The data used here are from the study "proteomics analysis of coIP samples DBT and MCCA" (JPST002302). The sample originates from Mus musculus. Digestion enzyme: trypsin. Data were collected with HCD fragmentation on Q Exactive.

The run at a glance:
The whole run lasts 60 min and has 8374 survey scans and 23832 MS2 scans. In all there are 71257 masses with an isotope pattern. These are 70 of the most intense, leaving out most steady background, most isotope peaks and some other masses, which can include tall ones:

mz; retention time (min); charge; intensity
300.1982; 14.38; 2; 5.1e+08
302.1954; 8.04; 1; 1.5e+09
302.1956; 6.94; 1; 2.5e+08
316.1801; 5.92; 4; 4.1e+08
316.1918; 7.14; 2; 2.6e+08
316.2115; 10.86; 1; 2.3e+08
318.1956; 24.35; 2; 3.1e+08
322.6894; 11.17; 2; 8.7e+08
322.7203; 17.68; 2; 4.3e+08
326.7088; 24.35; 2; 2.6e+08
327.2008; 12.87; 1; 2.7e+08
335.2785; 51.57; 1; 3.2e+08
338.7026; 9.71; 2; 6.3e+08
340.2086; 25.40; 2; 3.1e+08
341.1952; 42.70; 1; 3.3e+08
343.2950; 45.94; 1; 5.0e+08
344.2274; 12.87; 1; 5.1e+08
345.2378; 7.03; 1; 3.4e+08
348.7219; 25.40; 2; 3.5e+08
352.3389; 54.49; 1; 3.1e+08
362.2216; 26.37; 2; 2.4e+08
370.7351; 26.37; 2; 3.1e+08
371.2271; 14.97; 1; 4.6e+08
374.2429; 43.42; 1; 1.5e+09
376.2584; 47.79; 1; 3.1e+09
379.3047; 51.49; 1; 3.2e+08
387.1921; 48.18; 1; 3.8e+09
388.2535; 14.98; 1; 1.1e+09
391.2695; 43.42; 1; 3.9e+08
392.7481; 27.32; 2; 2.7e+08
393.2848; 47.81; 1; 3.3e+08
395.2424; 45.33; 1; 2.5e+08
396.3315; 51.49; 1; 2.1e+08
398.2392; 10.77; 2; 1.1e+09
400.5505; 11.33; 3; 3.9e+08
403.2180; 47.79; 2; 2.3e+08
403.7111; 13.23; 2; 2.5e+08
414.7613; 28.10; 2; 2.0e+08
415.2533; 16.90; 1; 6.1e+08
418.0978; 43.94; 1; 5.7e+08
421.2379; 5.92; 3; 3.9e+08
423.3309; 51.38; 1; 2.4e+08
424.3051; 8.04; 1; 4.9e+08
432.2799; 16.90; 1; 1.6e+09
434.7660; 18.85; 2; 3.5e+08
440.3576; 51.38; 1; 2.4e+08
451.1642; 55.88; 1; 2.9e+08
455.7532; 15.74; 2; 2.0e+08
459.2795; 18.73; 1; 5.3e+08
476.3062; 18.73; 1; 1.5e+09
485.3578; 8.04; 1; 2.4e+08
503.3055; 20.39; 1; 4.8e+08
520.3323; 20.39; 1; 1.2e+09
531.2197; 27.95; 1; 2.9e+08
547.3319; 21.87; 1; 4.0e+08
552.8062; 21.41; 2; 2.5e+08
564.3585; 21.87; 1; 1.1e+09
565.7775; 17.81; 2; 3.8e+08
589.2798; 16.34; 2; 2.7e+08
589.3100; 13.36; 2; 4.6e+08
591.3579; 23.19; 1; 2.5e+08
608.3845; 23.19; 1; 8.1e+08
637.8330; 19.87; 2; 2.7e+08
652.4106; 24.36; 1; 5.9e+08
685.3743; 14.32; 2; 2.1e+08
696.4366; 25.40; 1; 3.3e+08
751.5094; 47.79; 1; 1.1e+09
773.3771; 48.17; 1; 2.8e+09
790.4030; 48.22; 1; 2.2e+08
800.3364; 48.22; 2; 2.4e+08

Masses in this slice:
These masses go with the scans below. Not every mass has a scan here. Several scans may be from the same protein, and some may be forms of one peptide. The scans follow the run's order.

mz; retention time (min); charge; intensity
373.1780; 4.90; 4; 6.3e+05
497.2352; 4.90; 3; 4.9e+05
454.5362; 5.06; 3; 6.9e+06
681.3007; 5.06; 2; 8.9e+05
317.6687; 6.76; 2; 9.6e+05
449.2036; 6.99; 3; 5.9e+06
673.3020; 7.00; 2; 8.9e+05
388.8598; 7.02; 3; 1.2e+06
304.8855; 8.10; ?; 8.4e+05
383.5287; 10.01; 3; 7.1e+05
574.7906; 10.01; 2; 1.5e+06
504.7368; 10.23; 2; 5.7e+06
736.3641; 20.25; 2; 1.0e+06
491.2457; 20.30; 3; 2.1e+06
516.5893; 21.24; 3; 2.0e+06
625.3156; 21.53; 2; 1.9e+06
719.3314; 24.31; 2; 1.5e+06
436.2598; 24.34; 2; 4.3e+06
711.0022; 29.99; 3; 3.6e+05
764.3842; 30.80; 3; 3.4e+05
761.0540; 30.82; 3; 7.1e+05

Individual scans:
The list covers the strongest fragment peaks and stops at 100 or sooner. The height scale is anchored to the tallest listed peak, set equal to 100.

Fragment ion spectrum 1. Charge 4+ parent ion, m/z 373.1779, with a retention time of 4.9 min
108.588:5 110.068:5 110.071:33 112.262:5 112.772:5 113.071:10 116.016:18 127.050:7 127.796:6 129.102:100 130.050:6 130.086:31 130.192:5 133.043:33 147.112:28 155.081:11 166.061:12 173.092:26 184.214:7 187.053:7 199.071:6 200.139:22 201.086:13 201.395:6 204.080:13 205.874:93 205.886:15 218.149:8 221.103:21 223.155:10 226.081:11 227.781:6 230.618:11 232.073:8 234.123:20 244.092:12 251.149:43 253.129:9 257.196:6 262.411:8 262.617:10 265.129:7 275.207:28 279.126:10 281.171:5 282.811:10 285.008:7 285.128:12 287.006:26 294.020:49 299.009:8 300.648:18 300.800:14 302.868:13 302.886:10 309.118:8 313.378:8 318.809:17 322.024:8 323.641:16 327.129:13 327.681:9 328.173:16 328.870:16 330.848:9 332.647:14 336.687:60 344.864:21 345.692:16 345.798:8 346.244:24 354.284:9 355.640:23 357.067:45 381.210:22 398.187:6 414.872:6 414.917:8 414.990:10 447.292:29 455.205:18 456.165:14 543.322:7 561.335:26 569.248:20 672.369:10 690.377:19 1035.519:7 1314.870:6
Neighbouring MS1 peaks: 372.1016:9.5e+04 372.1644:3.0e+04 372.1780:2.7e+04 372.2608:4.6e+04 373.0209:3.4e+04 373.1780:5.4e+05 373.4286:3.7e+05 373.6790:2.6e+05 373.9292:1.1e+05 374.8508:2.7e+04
Candidates, best first:
1. IHM[+15.9949]GNC[+57.0215]AENTAKK - very high
Source protein: Acetyl-CoA acetyltransferase, mitochondrial (Acat1, Q8QZT1)
Matched peaks: y1 (147.11), y2 (275.21), y3 (346.24), y4 (447.29), y5 (561.34), y5^2 (281.17), y6 (690.38), y6^2 (345.69), y7^2 (381.21), b2 (251.15), b3 (398.19), b4 (455.21), b5 (569.25), b5^2 (285.13), y1-H2O (129.10), y1-NH3 (130.09), y2-H2O (257.20), y5-H2O (543.32), y6-H2O (672.37), y6-H2O^2 (336.69), a2 (223.16), internal HM[+15.9949]GN (456.17), Imm-H (110.07), Imm-C(cam) (133.04)

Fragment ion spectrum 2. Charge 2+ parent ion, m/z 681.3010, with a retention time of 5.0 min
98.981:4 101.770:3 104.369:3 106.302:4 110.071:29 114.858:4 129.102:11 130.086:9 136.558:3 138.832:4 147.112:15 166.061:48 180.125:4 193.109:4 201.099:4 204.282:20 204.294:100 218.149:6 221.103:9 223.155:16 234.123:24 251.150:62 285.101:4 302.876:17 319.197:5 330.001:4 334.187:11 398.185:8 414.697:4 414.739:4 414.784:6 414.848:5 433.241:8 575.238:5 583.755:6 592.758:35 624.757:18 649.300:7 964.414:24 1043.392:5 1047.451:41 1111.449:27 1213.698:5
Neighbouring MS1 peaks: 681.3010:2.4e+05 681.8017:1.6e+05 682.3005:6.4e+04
Against scan 1, the neutral mass is about 128.10 Da lighter. Recurring here: scan 1's b2, b3 and y1. Moved by the same mass: scan 1's y3 to 218.15 (y2 here), y4 to 319.20 (y3 here), y5 to 433.24 (y4 here).
Candidates, best first:
1. IHM[+15.9949]GNC[+57.0215]AENTAK - very high
Source protein: Acetyl-CoA acetyltransferase, mitochondrial (Acat1, Q8QZT1)
Matched peaks: y1 (147.11), y2 (218.15), y3 (319.20), y4 (433.24), y9 (964.41), y10 (1111.45), y11^2 (624.76), b2 (251.15), b3 (398.19), b9 (1043.39), y1-H2O (129.10), y1-NH3 (130.09), y10-CH4SO (1047.45), y11-CH4SO^2 (592.76), b3-CH4SO (334.19), a2 (223.16), p-CH4SO^2 (649.30), Imm-H (110.07)

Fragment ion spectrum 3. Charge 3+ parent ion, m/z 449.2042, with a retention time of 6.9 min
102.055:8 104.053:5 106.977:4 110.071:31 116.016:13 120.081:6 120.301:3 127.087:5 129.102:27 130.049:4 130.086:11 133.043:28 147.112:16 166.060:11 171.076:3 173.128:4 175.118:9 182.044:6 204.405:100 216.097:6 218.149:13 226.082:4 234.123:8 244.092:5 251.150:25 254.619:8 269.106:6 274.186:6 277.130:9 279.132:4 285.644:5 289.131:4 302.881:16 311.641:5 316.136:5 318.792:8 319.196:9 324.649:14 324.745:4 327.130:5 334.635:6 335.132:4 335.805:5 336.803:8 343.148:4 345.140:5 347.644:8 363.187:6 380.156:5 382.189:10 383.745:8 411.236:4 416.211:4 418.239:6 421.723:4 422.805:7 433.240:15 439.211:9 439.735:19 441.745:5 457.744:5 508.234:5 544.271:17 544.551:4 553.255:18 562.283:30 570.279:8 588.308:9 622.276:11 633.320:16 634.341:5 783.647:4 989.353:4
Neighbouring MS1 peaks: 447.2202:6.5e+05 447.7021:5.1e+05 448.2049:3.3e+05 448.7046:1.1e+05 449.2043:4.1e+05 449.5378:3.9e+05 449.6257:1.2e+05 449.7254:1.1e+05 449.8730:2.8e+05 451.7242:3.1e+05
Against scan 2, the neutral mass is about 16.00 Da lighter. The peaks in common include scan 2's b2, y1, y2, y3 and y4. Shifted by that mass: scan 2's b3 to 382.19.
Candidates, best first:
1. IHMGNC[+57.0215]AENTAK - very high
Source protein: Acetyl-CoA acetyltransferase, mitochondrial (Acat1, Q8QZT1)
Matched peaks: y1 (147.11), y2 (218.15), y3 (319.20), y4 (433.24), y5 (562.28), y6 (633.32), b2 (251.15), b3 (382.19), b4 (439.21), b5 (553.26), b5^2 (277.13), y1-H2O (129.10), y1-NH3 (130.09), y4-NH3 (416.21), y5-H2O (544.27), internal ENT-H2O (327.13), internal ENT (345.14), Imm-E (102.06), Imm-M (104.05), Imm-H (110.07), Imm-C(cam) (133.04)

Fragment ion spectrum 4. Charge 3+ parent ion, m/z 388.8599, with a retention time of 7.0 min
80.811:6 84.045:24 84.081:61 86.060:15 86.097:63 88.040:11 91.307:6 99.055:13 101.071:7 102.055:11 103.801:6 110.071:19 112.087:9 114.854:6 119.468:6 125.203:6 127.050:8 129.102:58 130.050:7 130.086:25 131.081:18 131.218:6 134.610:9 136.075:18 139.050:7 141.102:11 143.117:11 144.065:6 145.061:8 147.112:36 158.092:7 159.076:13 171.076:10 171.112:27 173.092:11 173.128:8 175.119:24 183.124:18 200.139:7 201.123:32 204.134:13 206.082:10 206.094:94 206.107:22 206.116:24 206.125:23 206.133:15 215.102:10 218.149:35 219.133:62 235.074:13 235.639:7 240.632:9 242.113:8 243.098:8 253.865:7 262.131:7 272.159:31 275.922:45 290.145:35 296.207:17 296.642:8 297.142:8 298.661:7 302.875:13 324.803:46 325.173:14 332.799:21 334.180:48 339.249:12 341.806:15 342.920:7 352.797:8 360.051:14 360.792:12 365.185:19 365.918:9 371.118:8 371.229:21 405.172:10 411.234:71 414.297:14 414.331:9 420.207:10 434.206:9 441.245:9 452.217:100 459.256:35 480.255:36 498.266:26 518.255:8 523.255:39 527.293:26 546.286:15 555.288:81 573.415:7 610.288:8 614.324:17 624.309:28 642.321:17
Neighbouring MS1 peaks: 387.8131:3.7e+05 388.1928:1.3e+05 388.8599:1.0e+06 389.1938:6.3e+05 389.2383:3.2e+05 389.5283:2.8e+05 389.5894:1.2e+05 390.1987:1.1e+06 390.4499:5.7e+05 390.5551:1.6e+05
Candidates, best first:
1. [+26.0157]-RLDSGSASM[+15.9949]AK - high
Source protein: Long-chain specific acyl-CoA dehydrogenase, mitochondrial (Acadl, P51174)
Matched peaks: y1 (147.11), y2 (218.15), y3 (365.19), y4 (452.22), y5 (523.26), y5^2 (262.13), y6 (610.29), b1 (183.12), b2 (296.21), b3 (411.23), b4 (498.27), b5 (555.29), b6 (642.32), y1-H2O (129.10), y1-NH3 (130.09), y2-H2O (200.14), y2-NH3 (201.12), y4-H2O (434.21), y5-CH4SO (459.26), y6-CH4SO (546.29), y6-H2O^2 (296.64), b4-H2O (480.26), b4-H2O^2 (240.63), b6-H2O (624.31), a5 (527.29), a6 (614.32), Imm-K-NH3 (84.08), Imm-L/I (86.10), Imm-D (88.04), Imm-R-NH3 (112.09)

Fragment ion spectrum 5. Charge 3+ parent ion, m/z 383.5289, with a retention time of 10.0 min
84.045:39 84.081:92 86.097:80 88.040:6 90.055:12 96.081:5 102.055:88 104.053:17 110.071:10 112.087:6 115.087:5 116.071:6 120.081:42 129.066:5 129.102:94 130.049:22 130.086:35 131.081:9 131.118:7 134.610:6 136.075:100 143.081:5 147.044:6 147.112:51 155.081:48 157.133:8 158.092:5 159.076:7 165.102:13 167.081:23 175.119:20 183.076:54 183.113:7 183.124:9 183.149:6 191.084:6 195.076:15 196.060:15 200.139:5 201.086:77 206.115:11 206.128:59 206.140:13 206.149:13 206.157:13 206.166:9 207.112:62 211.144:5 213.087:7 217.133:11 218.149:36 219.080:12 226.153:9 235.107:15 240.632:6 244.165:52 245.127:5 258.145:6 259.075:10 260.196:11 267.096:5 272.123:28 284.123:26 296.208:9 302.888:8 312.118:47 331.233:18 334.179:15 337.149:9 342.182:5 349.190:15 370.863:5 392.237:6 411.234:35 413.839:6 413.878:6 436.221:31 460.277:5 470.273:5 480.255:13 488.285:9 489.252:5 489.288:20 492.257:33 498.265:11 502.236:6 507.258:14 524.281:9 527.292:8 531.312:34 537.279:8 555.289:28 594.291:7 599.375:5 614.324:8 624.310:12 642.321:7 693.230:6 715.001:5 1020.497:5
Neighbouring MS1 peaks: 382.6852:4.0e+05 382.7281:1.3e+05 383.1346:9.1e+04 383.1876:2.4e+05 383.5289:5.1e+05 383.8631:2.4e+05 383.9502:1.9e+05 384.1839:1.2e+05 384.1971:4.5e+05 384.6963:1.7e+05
Against scan 4, the neutral mass is about 15.99 Da lighter. Shared peaks include scan 4's b1, b2, b3, b4, b5, b6, y1 and y2. Shifted by that mass: that scan's y3 to 349.19, y4 to 436.22, y5 to 507.26, y6 to 594.29.
Candidates, best first:
1. [+26.0157]-RLDSGSASMAK - high
Source protein: Long-chain specific acyl-CoA dehydrogenase, mitochondrial (Acadl, P51174)
Matched peaks: y1 (147.11), y2 (218.15), y3 (349.19), y4 (436.22), y5 (507.26), y6 (594.29), b1 (183.12), b2 (296.21), b3 (411.23), b4 (498.27), b5 (555.29), b6 (642.32), y1-H2O (129.10), y1-NH3 (130.09), y2-H2O (200.14), y5-H2O (489.25), y5-H2O^2 (245.13), b4-H2O (480.26), b4-H2O^2 (240.63), b5-H2O (537.28), b6-H2O (624.31), a4 (470.27), a5 (527.29), a6 (614.32), Imm-K-NH3 (84.08), Imm-L/I (86.10), Imm-D (88.04), Imm-M (104.05), Imm-R-NH3 (112.09)

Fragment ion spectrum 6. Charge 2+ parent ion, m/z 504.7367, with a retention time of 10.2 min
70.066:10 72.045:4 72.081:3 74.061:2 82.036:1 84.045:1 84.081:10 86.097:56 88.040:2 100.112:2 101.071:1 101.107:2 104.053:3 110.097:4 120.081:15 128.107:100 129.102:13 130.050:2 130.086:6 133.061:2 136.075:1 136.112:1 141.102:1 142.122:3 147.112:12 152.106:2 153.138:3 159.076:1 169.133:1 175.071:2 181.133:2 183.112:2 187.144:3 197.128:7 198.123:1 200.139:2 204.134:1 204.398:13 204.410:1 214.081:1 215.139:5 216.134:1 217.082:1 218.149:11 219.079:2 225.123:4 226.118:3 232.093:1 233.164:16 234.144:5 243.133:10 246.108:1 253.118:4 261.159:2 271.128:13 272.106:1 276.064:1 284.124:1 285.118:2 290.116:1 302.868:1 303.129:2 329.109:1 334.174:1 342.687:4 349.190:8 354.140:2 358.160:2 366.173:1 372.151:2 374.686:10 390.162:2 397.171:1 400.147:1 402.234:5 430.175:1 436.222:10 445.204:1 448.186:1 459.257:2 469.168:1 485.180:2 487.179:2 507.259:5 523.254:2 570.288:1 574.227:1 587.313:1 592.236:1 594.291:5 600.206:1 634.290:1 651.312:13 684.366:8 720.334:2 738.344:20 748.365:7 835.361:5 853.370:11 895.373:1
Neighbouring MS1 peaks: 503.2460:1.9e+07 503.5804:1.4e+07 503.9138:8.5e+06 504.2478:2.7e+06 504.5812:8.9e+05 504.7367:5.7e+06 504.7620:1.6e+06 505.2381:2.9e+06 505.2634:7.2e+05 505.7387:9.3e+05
Against scan 5, this peptide measures about 140.11 Da lighter. Recurring here: that scan's y1, y2, y3, y4, y5 and y6. Shifted by that mass: scan 5's b3 to 271.13 (b2 here), b4 to 358.16 (b3 here).
Candidates, best first:
1. [+42.0106]-LDSGSASMAK - high
Source protein: Long-chain specific acyl-CoA dehydrogenase, mitochondrial (Acadl, P51174)
Matched peaks: y1 (147.11), y2 (218.15), y3 (349.19), y4 (436.22), y5 (507.26), y6 (594.29), y7 (651.31), y8 (738.34), y9 (853.37), b2 (271.13), b3 (358.16), y1-H2O (129.10), y1-NH3 (130.09), y2-H2O (200.14), y7-NH3 (634.29), y8-H2O (720.33), y9-H2O (835.36), b2-H2O (253.12), b4-H2O (397.17), a1 (128.11), a2 (243.13), internal SA (159.08), internal SGS-H2O (214.08), internal SM (219.08), internal SGS (232.09), internal SAS (246.11), internal ASM-H2O (272.11), internal ASM (290.12), internal SGSA (303.13), Imm-K-NH3 (84.08), Imm-L/I (86.10), Imm-D (88.04), Imm-K (101.11), Imm-M (104.05)

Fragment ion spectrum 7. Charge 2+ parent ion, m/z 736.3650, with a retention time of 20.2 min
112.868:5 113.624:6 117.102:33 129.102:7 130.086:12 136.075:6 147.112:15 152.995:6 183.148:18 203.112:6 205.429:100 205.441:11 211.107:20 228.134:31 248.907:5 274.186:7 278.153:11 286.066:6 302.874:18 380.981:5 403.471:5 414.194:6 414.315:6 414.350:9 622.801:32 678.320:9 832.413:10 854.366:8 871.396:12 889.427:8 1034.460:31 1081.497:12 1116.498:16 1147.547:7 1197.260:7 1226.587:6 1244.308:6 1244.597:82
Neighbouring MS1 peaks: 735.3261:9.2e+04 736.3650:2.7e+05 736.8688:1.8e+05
Candidates, best first:
1. VQPIYGGTNEIMK with a sodium ion in place of a proton (+21.982 Da) (unlocalised) - high
Source protein: Long-chain specific acyl-CoA dehydrogenase, mitochondrial (Acadl, P51174)
Matched peaks: y1 (147.11), y2 (278.15), y8 (871.40), y9 (1034.46), y10 (1147.55), y11 (1244.60), y11^2 (622.80), b2 (228.13), b10 (1081.50), y1-H2O (129.10), y1-NH3 (130.09), y8-NH3 (854.37), y11-H2O (1226.59), y12-NH3^2 (678.32), b2-NH3 (211.11), Imm-Y (136.08)

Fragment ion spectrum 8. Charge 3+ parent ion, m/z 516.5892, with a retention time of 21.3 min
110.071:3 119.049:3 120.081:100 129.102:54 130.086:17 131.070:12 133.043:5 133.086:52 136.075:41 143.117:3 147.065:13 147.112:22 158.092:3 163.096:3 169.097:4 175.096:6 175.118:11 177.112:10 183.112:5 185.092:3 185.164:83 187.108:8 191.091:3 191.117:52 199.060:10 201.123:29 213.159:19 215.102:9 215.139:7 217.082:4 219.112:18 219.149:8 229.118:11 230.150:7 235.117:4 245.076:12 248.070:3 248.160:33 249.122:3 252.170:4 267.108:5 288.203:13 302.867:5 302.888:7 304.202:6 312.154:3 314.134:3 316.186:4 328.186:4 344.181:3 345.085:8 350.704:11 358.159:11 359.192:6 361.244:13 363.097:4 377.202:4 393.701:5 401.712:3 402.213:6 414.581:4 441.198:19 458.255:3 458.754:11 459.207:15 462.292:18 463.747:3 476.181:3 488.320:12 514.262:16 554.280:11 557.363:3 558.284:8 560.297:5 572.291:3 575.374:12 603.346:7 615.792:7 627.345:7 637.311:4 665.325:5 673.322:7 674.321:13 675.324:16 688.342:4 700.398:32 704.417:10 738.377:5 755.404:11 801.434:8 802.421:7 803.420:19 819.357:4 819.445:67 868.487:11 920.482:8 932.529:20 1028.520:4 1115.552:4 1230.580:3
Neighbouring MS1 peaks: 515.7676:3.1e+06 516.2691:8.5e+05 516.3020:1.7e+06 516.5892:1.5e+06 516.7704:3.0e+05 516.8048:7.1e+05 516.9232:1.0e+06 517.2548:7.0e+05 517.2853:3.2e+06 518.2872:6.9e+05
Candidates, best first:
1. AFVDSC[+57.0215]LQLHETK - very high
Source protein: Long-chain specific acyl-CoA dehydrogenase, mitochondrial (Acadl, P51174)
Matched peaks: y1 (147.11), y2 (248.16), y3 (377.20), y4 (514.26), y5 (627.35), y6 (755.40), y7 (868.49), y8 (1028.52), y9 (1115.55), y9^2 (558.28), y10 (1230.58), y10^2 (615.79), y11^2 (665.33), b2 (219.11), y1-H2O (129.10), y1-NH3 (130.09), y2-H2O (230.15), y3-H2O (359.19), y4-NH3^2 (249.12), y6-NH3 (738.38), a2 (191.12), internal DSC[+57.0215]-H2O (345.09), internal DSC[+57.0215] (363.10), internal DSC[+57.0215]L (476.18), Imm-H (110.07), Imm-F (120.08), Imm-C(cam) (133.04)
Looks chimeric with: VLDELTLTK, 2+, precursor 516.30. Ions: b2 (213.16), b3 (328.19), y3 (361.24), y4 (462.29), y5 (575.37), y6 (704.42), y7 (819.45), y8 (932.53)

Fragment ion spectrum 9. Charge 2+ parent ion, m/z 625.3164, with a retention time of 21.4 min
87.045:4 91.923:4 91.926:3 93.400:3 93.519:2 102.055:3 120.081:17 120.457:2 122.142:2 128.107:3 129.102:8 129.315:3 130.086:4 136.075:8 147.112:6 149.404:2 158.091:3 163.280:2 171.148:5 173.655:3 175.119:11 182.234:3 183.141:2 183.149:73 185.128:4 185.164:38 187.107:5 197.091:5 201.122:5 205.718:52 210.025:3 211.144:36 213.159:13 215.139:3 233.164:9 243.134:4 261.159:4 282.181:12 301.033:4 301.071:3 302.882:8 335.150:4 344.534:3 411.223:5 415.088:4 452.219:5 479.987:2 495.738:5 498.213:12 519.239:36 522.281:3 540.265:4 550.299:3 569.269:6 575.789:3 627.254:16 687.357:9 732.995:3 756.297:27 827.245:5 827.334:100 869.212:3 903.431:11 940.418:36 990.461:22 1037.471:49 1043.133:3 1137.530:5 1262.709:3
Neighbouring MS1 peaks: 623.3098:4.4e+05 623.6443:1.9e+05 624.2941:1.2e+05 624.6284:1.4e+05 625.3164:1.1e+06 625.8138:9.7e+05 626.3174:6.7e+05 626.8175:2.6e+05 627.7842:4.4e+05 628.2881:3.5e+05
Candidates, best first:
1. VLPLAEEYC[+57.0215]R - very high
Source protein: Inactive ADP-ribosyltransferase ARH2 (Adprhl1, Q8BGK2)
Matched peaks: y1 (175.12), y2 (335.15), y3 (498.21), y4 (627.25), y5 (756.30), y6 (827.33), y7 (940.42), y8 (1037.47), y8^2 (519.24), b2 (213.16), y1-NH3 (158.09), a2 (185.16), internal LP-CO (183.15), internal LA (185.13), internal LP (211.14), internal PLA (282.18), internal PLAE (411.22), internal PLAEE (540.27), Imm-E (102.06), Imm-Y (136.08)
Looks chimeric with: IFSSEHDIFR, 2+, precursor 625.81. Ions: b2 (261.16), y4 (550.30), y5 (687.36), y7 (903.43), y8 (990.46), y9 (1137.53)

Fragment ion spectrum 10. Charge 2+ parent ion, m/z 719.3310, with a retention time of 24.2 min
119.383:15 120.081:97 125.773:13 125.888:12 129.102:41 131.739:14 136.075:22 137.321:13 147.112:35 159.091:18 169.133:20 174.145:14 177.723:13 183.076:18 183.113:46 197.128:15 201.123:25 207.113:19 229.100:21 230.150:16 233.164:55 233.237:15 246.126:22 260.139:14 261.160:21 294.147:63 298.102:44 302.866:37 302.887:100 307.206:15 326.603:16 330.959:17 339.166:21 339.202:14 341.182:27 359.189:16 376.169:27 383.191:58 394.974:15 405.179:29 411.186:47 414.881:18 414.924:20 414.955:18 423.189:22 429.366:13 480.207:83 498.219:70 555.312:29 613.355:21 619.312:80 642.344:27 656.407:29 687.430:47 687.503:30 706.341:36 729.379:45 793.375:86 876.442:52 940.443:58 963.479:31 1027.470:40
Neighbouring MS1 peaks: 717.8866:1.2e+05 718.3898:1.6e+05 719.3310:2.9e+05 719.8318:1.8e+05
Candidates, best first:
1. [-17.0265]-QADLSFSSPVEM[+15.9949]K - very high
Source protein: Heterogeneous nuclear ribonucleoproteins C1/C2 (Hnrnpc, Q9Z204)
Matched peaks: y1 (147.11), y2 (294.15), y3 (423.19), y5 (619.31), y6 (706.34), y7 (793.38), y8 (940.44), y9 (1027.47), b2 (183.08), b3 (298.10), b4 (411.19), b5 (498.22), y1-H2O (129.10), y2-CH4SO (230.15), y3-CH4SO (359.19), y3-H2O (405.18), y5-CH4SO (555.31), y6-CH4SO (642.34), y7-CH4SO (729.38), y8-CH4SO (876.44), y9-CH4SO (963.48), b5-H2O (480.21), a4 (383.19), Imm-F (120.08)

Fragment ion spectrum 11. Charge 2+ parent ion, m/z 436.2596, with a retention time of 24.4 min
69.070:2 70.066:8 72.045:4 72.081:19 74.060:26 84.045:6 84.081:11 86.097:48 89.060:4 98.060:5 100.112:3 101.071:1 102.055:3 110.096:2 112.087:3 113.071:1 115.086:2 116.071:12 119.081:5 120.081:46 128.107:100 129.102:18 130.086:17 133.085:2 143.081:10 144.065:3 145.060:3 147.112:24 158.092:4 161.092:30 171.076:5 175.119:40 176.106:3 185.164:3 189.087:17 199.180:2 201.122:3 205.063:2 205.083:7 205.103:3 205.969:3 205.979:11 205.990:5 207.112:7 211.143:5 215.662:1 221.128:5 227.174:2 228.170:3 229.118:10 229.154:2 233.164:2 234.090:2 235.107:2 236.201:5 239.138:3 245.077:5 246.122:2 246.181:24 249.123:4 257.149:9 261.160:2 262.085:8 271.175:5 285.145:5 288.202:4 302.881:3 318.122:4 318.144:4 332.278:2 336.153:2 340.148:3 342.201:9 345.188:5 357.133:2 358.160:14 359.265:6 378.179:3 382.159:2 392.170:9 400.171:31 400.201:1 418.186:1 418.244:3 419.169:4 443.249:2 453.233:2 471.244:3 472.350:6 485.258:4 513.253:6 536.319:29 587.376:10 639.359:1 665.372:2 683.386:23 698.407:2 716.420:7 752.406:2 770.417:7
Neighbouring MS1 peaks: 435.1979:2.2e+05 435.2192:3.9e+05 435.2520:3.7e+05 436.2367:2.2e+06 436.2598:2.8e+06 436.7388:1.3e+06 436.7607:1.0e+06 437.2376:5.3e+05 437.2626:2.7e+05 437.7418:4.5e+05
Candidates, best first:
1. [+42.0106]-LEDLIVK - high
Source protein: Acetyl-CoA acetyltransferase, mitochondrial (Acat1, Q8QZT1)
Matched peaks: y1 (147.11), y2 (246.18), y3 (359.27), y4 (472.35), y5 (587.38), y6 (716.42), b2 (285.15), b3 (400.17), b4 (513.25), y1-H2O (129.10), y1-NH3 (130.09), y2-H2O (228.17), y2-NH3 (229.15), y6-H2O (698.41), b3-H2O (382.16), a1 (128.11), a2 (257.15), a4 (485.26), internal EDL-H2O (340.15), internal DLI (342.20), internal EDL (358.16), internal EDLI (471.24), Imm-V (72.08), Imm-E-H2O (84.05), Imm-K-NH3 (84.08), Imm-L/I (86.10), Imm-E (102.06)

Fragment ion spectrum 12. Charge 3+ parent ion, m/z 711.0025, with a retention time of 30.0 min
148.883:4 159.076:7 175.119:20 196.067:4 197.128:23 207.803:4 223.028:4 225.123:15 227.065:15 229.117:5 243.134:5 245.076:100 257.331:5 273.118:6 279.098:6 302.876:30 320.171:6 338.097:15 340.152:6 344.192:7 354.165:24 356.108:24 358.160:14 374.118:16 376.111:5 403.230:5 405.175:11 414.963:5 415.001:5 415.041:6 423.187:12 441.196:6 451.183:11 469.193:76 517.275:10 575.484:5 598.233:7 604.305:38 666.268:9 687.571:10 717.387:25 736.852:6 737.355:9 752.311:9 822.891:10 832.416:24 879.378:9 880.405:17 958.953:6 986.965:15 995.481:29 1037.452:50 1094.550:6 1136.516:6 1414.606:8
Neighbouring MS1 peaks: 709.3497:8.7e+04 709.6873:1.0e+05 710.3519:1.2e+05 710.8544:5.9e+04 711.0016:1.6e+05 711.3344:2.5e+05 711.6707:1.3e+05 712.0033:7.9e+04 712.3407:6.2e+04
Candidates, best first:
1. GTGGVDTAAVADVYDISNIDR + a sodium ion in place of a proton (+21.982 Da) (site open) - high
Source protein: Creatine kinase S-type, mitochondrial (Ckmt2, Q6P8J7)
Matched peaks: y1 (175.12), y3 (403.23), y4 (517.28), y5 (604.31), y6 (717.39), y7 (832.42), y8 (995.48), y9 (1094.55), y13^2 (736.85), y15^2 (822.89), y16^2 (880.41), y19^2 (986.97), b2 (159.08), b4 (273.12), b12 (1037.45), b13 (1136.52), b15 (1414.61), y13^2 iso1 (737.36)

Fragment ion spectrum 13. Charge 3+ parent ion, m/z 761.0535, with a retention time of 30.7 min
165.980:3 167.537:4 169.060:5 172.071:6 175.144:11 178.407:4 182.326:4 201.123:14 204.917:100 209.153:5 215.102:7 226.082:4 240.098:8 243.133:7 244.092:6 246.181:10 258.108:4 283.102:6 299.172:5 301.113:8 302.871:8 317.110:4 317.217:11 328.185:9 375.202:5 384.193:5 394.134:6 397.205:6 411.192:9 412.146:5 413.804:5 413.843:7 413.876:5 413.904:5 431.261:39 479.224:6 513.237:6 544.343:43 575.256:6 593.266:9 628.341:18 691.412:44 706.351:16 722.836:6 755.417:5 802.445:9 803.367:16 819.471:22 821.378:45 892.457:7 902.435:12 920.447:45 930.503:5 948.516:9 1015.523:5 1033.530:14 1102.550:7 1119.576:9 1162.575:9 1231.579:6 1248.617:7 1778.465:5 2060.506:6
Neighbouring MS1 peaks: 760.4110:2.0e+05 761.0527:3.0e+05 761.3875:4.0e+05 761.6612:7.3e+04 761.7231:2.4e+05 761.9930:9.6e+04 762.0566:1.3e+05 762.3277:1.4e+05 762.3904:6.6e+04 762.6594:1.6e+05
Candidates, best first: no confident match

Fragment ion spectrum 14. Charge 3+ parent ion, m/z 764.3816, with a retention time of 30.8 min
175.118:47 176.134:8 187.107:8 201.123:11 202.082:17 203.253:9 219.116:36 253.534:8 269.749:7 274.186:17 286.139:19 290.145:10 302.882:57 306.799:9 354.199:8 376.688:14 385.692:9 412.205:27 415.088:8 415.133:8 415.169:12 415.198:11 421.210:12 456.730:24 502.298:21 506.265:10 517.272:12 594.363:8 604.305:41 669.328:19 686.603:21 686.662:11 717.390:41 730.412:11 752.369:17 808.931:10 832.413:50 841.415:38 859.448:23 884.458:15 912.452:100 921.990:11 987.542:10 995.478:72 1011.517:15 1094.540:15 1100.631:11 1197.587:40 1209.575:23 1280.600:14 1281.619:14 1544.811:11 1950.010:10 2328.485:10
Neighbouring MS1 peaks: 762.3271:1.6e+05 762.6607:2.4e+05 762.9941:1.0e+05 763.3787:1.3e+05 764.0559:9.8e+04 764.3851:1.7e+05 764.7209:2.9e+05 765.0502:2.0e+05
Relative to scan 12, the neutral mass is about 160.14 Da heavier. The peaks in common include that scan's y1, y4, y5, y6, y7, y8 and y9. Shifted by that mass: scan 12's b12 to 1197.59 (b13 here).
Candidates, best first:
1. [+26.0157]-RGTGGVDTAAVADVYDISNIDR - moderate
Source protein: Creatine kinase S-type, mitochondrial (Ckmt2, Q6P8J7), if the peptide is right
Matched peaks: y1 (175.12), y2 (290.15), y4 (517.27), y5 (604.31), y6 (717.39), y7 (832.41), y8 (995.48), y9 (1094.54), y10 (1209.58), y11 (1280.60), b7 (669.33), b8^2 (385.69), b9 (841.42), b9^2 (421.21), b10 (912.45), b10^2 (456.73), b11 (1011.52), b11^2 (506.27), b13 (1197.59), b5-H2O^2 (219.12), b8-H2O (752.37), b8-H2O^2 (376.69), b9-H2O^2 (412.21), a10 (884.46), internal IS (201.12), internal SN (202.08), internal VAD (286.14)

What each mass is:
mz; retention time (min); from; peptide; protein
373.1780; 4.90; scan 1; IHM[+15.9949]GNC[+57.0215]AENTAKK; Acat1
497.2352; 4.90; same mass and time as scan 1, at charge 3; IHM[+15.9949]GNC[+57.0215]AENTAKK; Acat1
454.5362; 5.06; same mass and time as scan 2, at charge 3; IHM[+15.9949]GNC[+57.0215]AENTAK; Acat1
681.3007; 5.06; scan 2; IHM[+15.9949]GNC[+57.0215]AENTAK; Acat1
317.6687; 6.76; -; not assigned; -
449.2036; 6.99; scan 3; IHMGNC[+57.0215]AENTAK; Acat1
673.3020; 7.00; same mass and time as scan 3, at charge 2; IHMGNC[+57.0215]AENTAK; Acat1
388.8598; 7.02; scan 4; [+26.0157]-RLDSGSASM[+15.9949]AK; Acadl
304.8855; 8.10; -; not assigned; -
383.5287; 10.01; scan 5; [+26.0157]-RLDSGSASMAK; Acadl
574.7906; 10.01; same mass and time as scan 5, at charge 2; [+26.0157]-RLDSGSASMAK; Acadl
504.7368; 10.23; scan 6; [+42.0106]-LDSGSASMAK; Acadl
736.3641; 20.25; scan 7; VQPIYGGTNEIMK + a sodium ion in place of a proton (+21.982 Da) (site open); Acadl
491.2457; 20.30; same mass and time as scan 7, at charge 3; VQPIYGGTNEIMK, carrying a sodium ion in place of a proton (+21.982 Da) at an undetermined site; Acadl
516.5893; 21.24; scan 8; AFVDSC[+57.0215]LQLHETK; Acadl
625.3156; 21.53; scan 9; VLPLAEEYC[+57.0215]R; Adprhl1
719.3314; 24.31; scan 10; [-17.0265]-QADLSFSSPVEM[+15.9949]K; Hnrnpc
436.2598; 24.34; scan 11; [+42.0106]-LEDLIVK; Acat1
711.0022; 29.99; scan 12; GTGGVDTAAVADVYDISNIDR + a sodium ion in place of a proton (+21.982 Da) (site open); Ckmt2
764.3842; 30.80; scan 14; [+26.0157]-RGTGGVDTAAVADVYDISNIDR (uncertain); Ckmt2, if the peptide is right
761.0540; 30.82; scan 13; not assigned; -

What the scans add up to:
- Scans 1, 2, 3 and 11: 3 peptides of Acetyl-CoA acetyltransferase, mitochondrial (Acat1, Q8QZT1). These scans cover residues 172-178 and 188-200 of its 424 residues.
- Scans 4, 5, 6, 7 and 8: 4 peptides of Long-chain specific acyl-CoA dehydrogenase, mitochondrial (Acadl, P51174). These scans cover residues 346-369 and 407-419 of its 430 residues.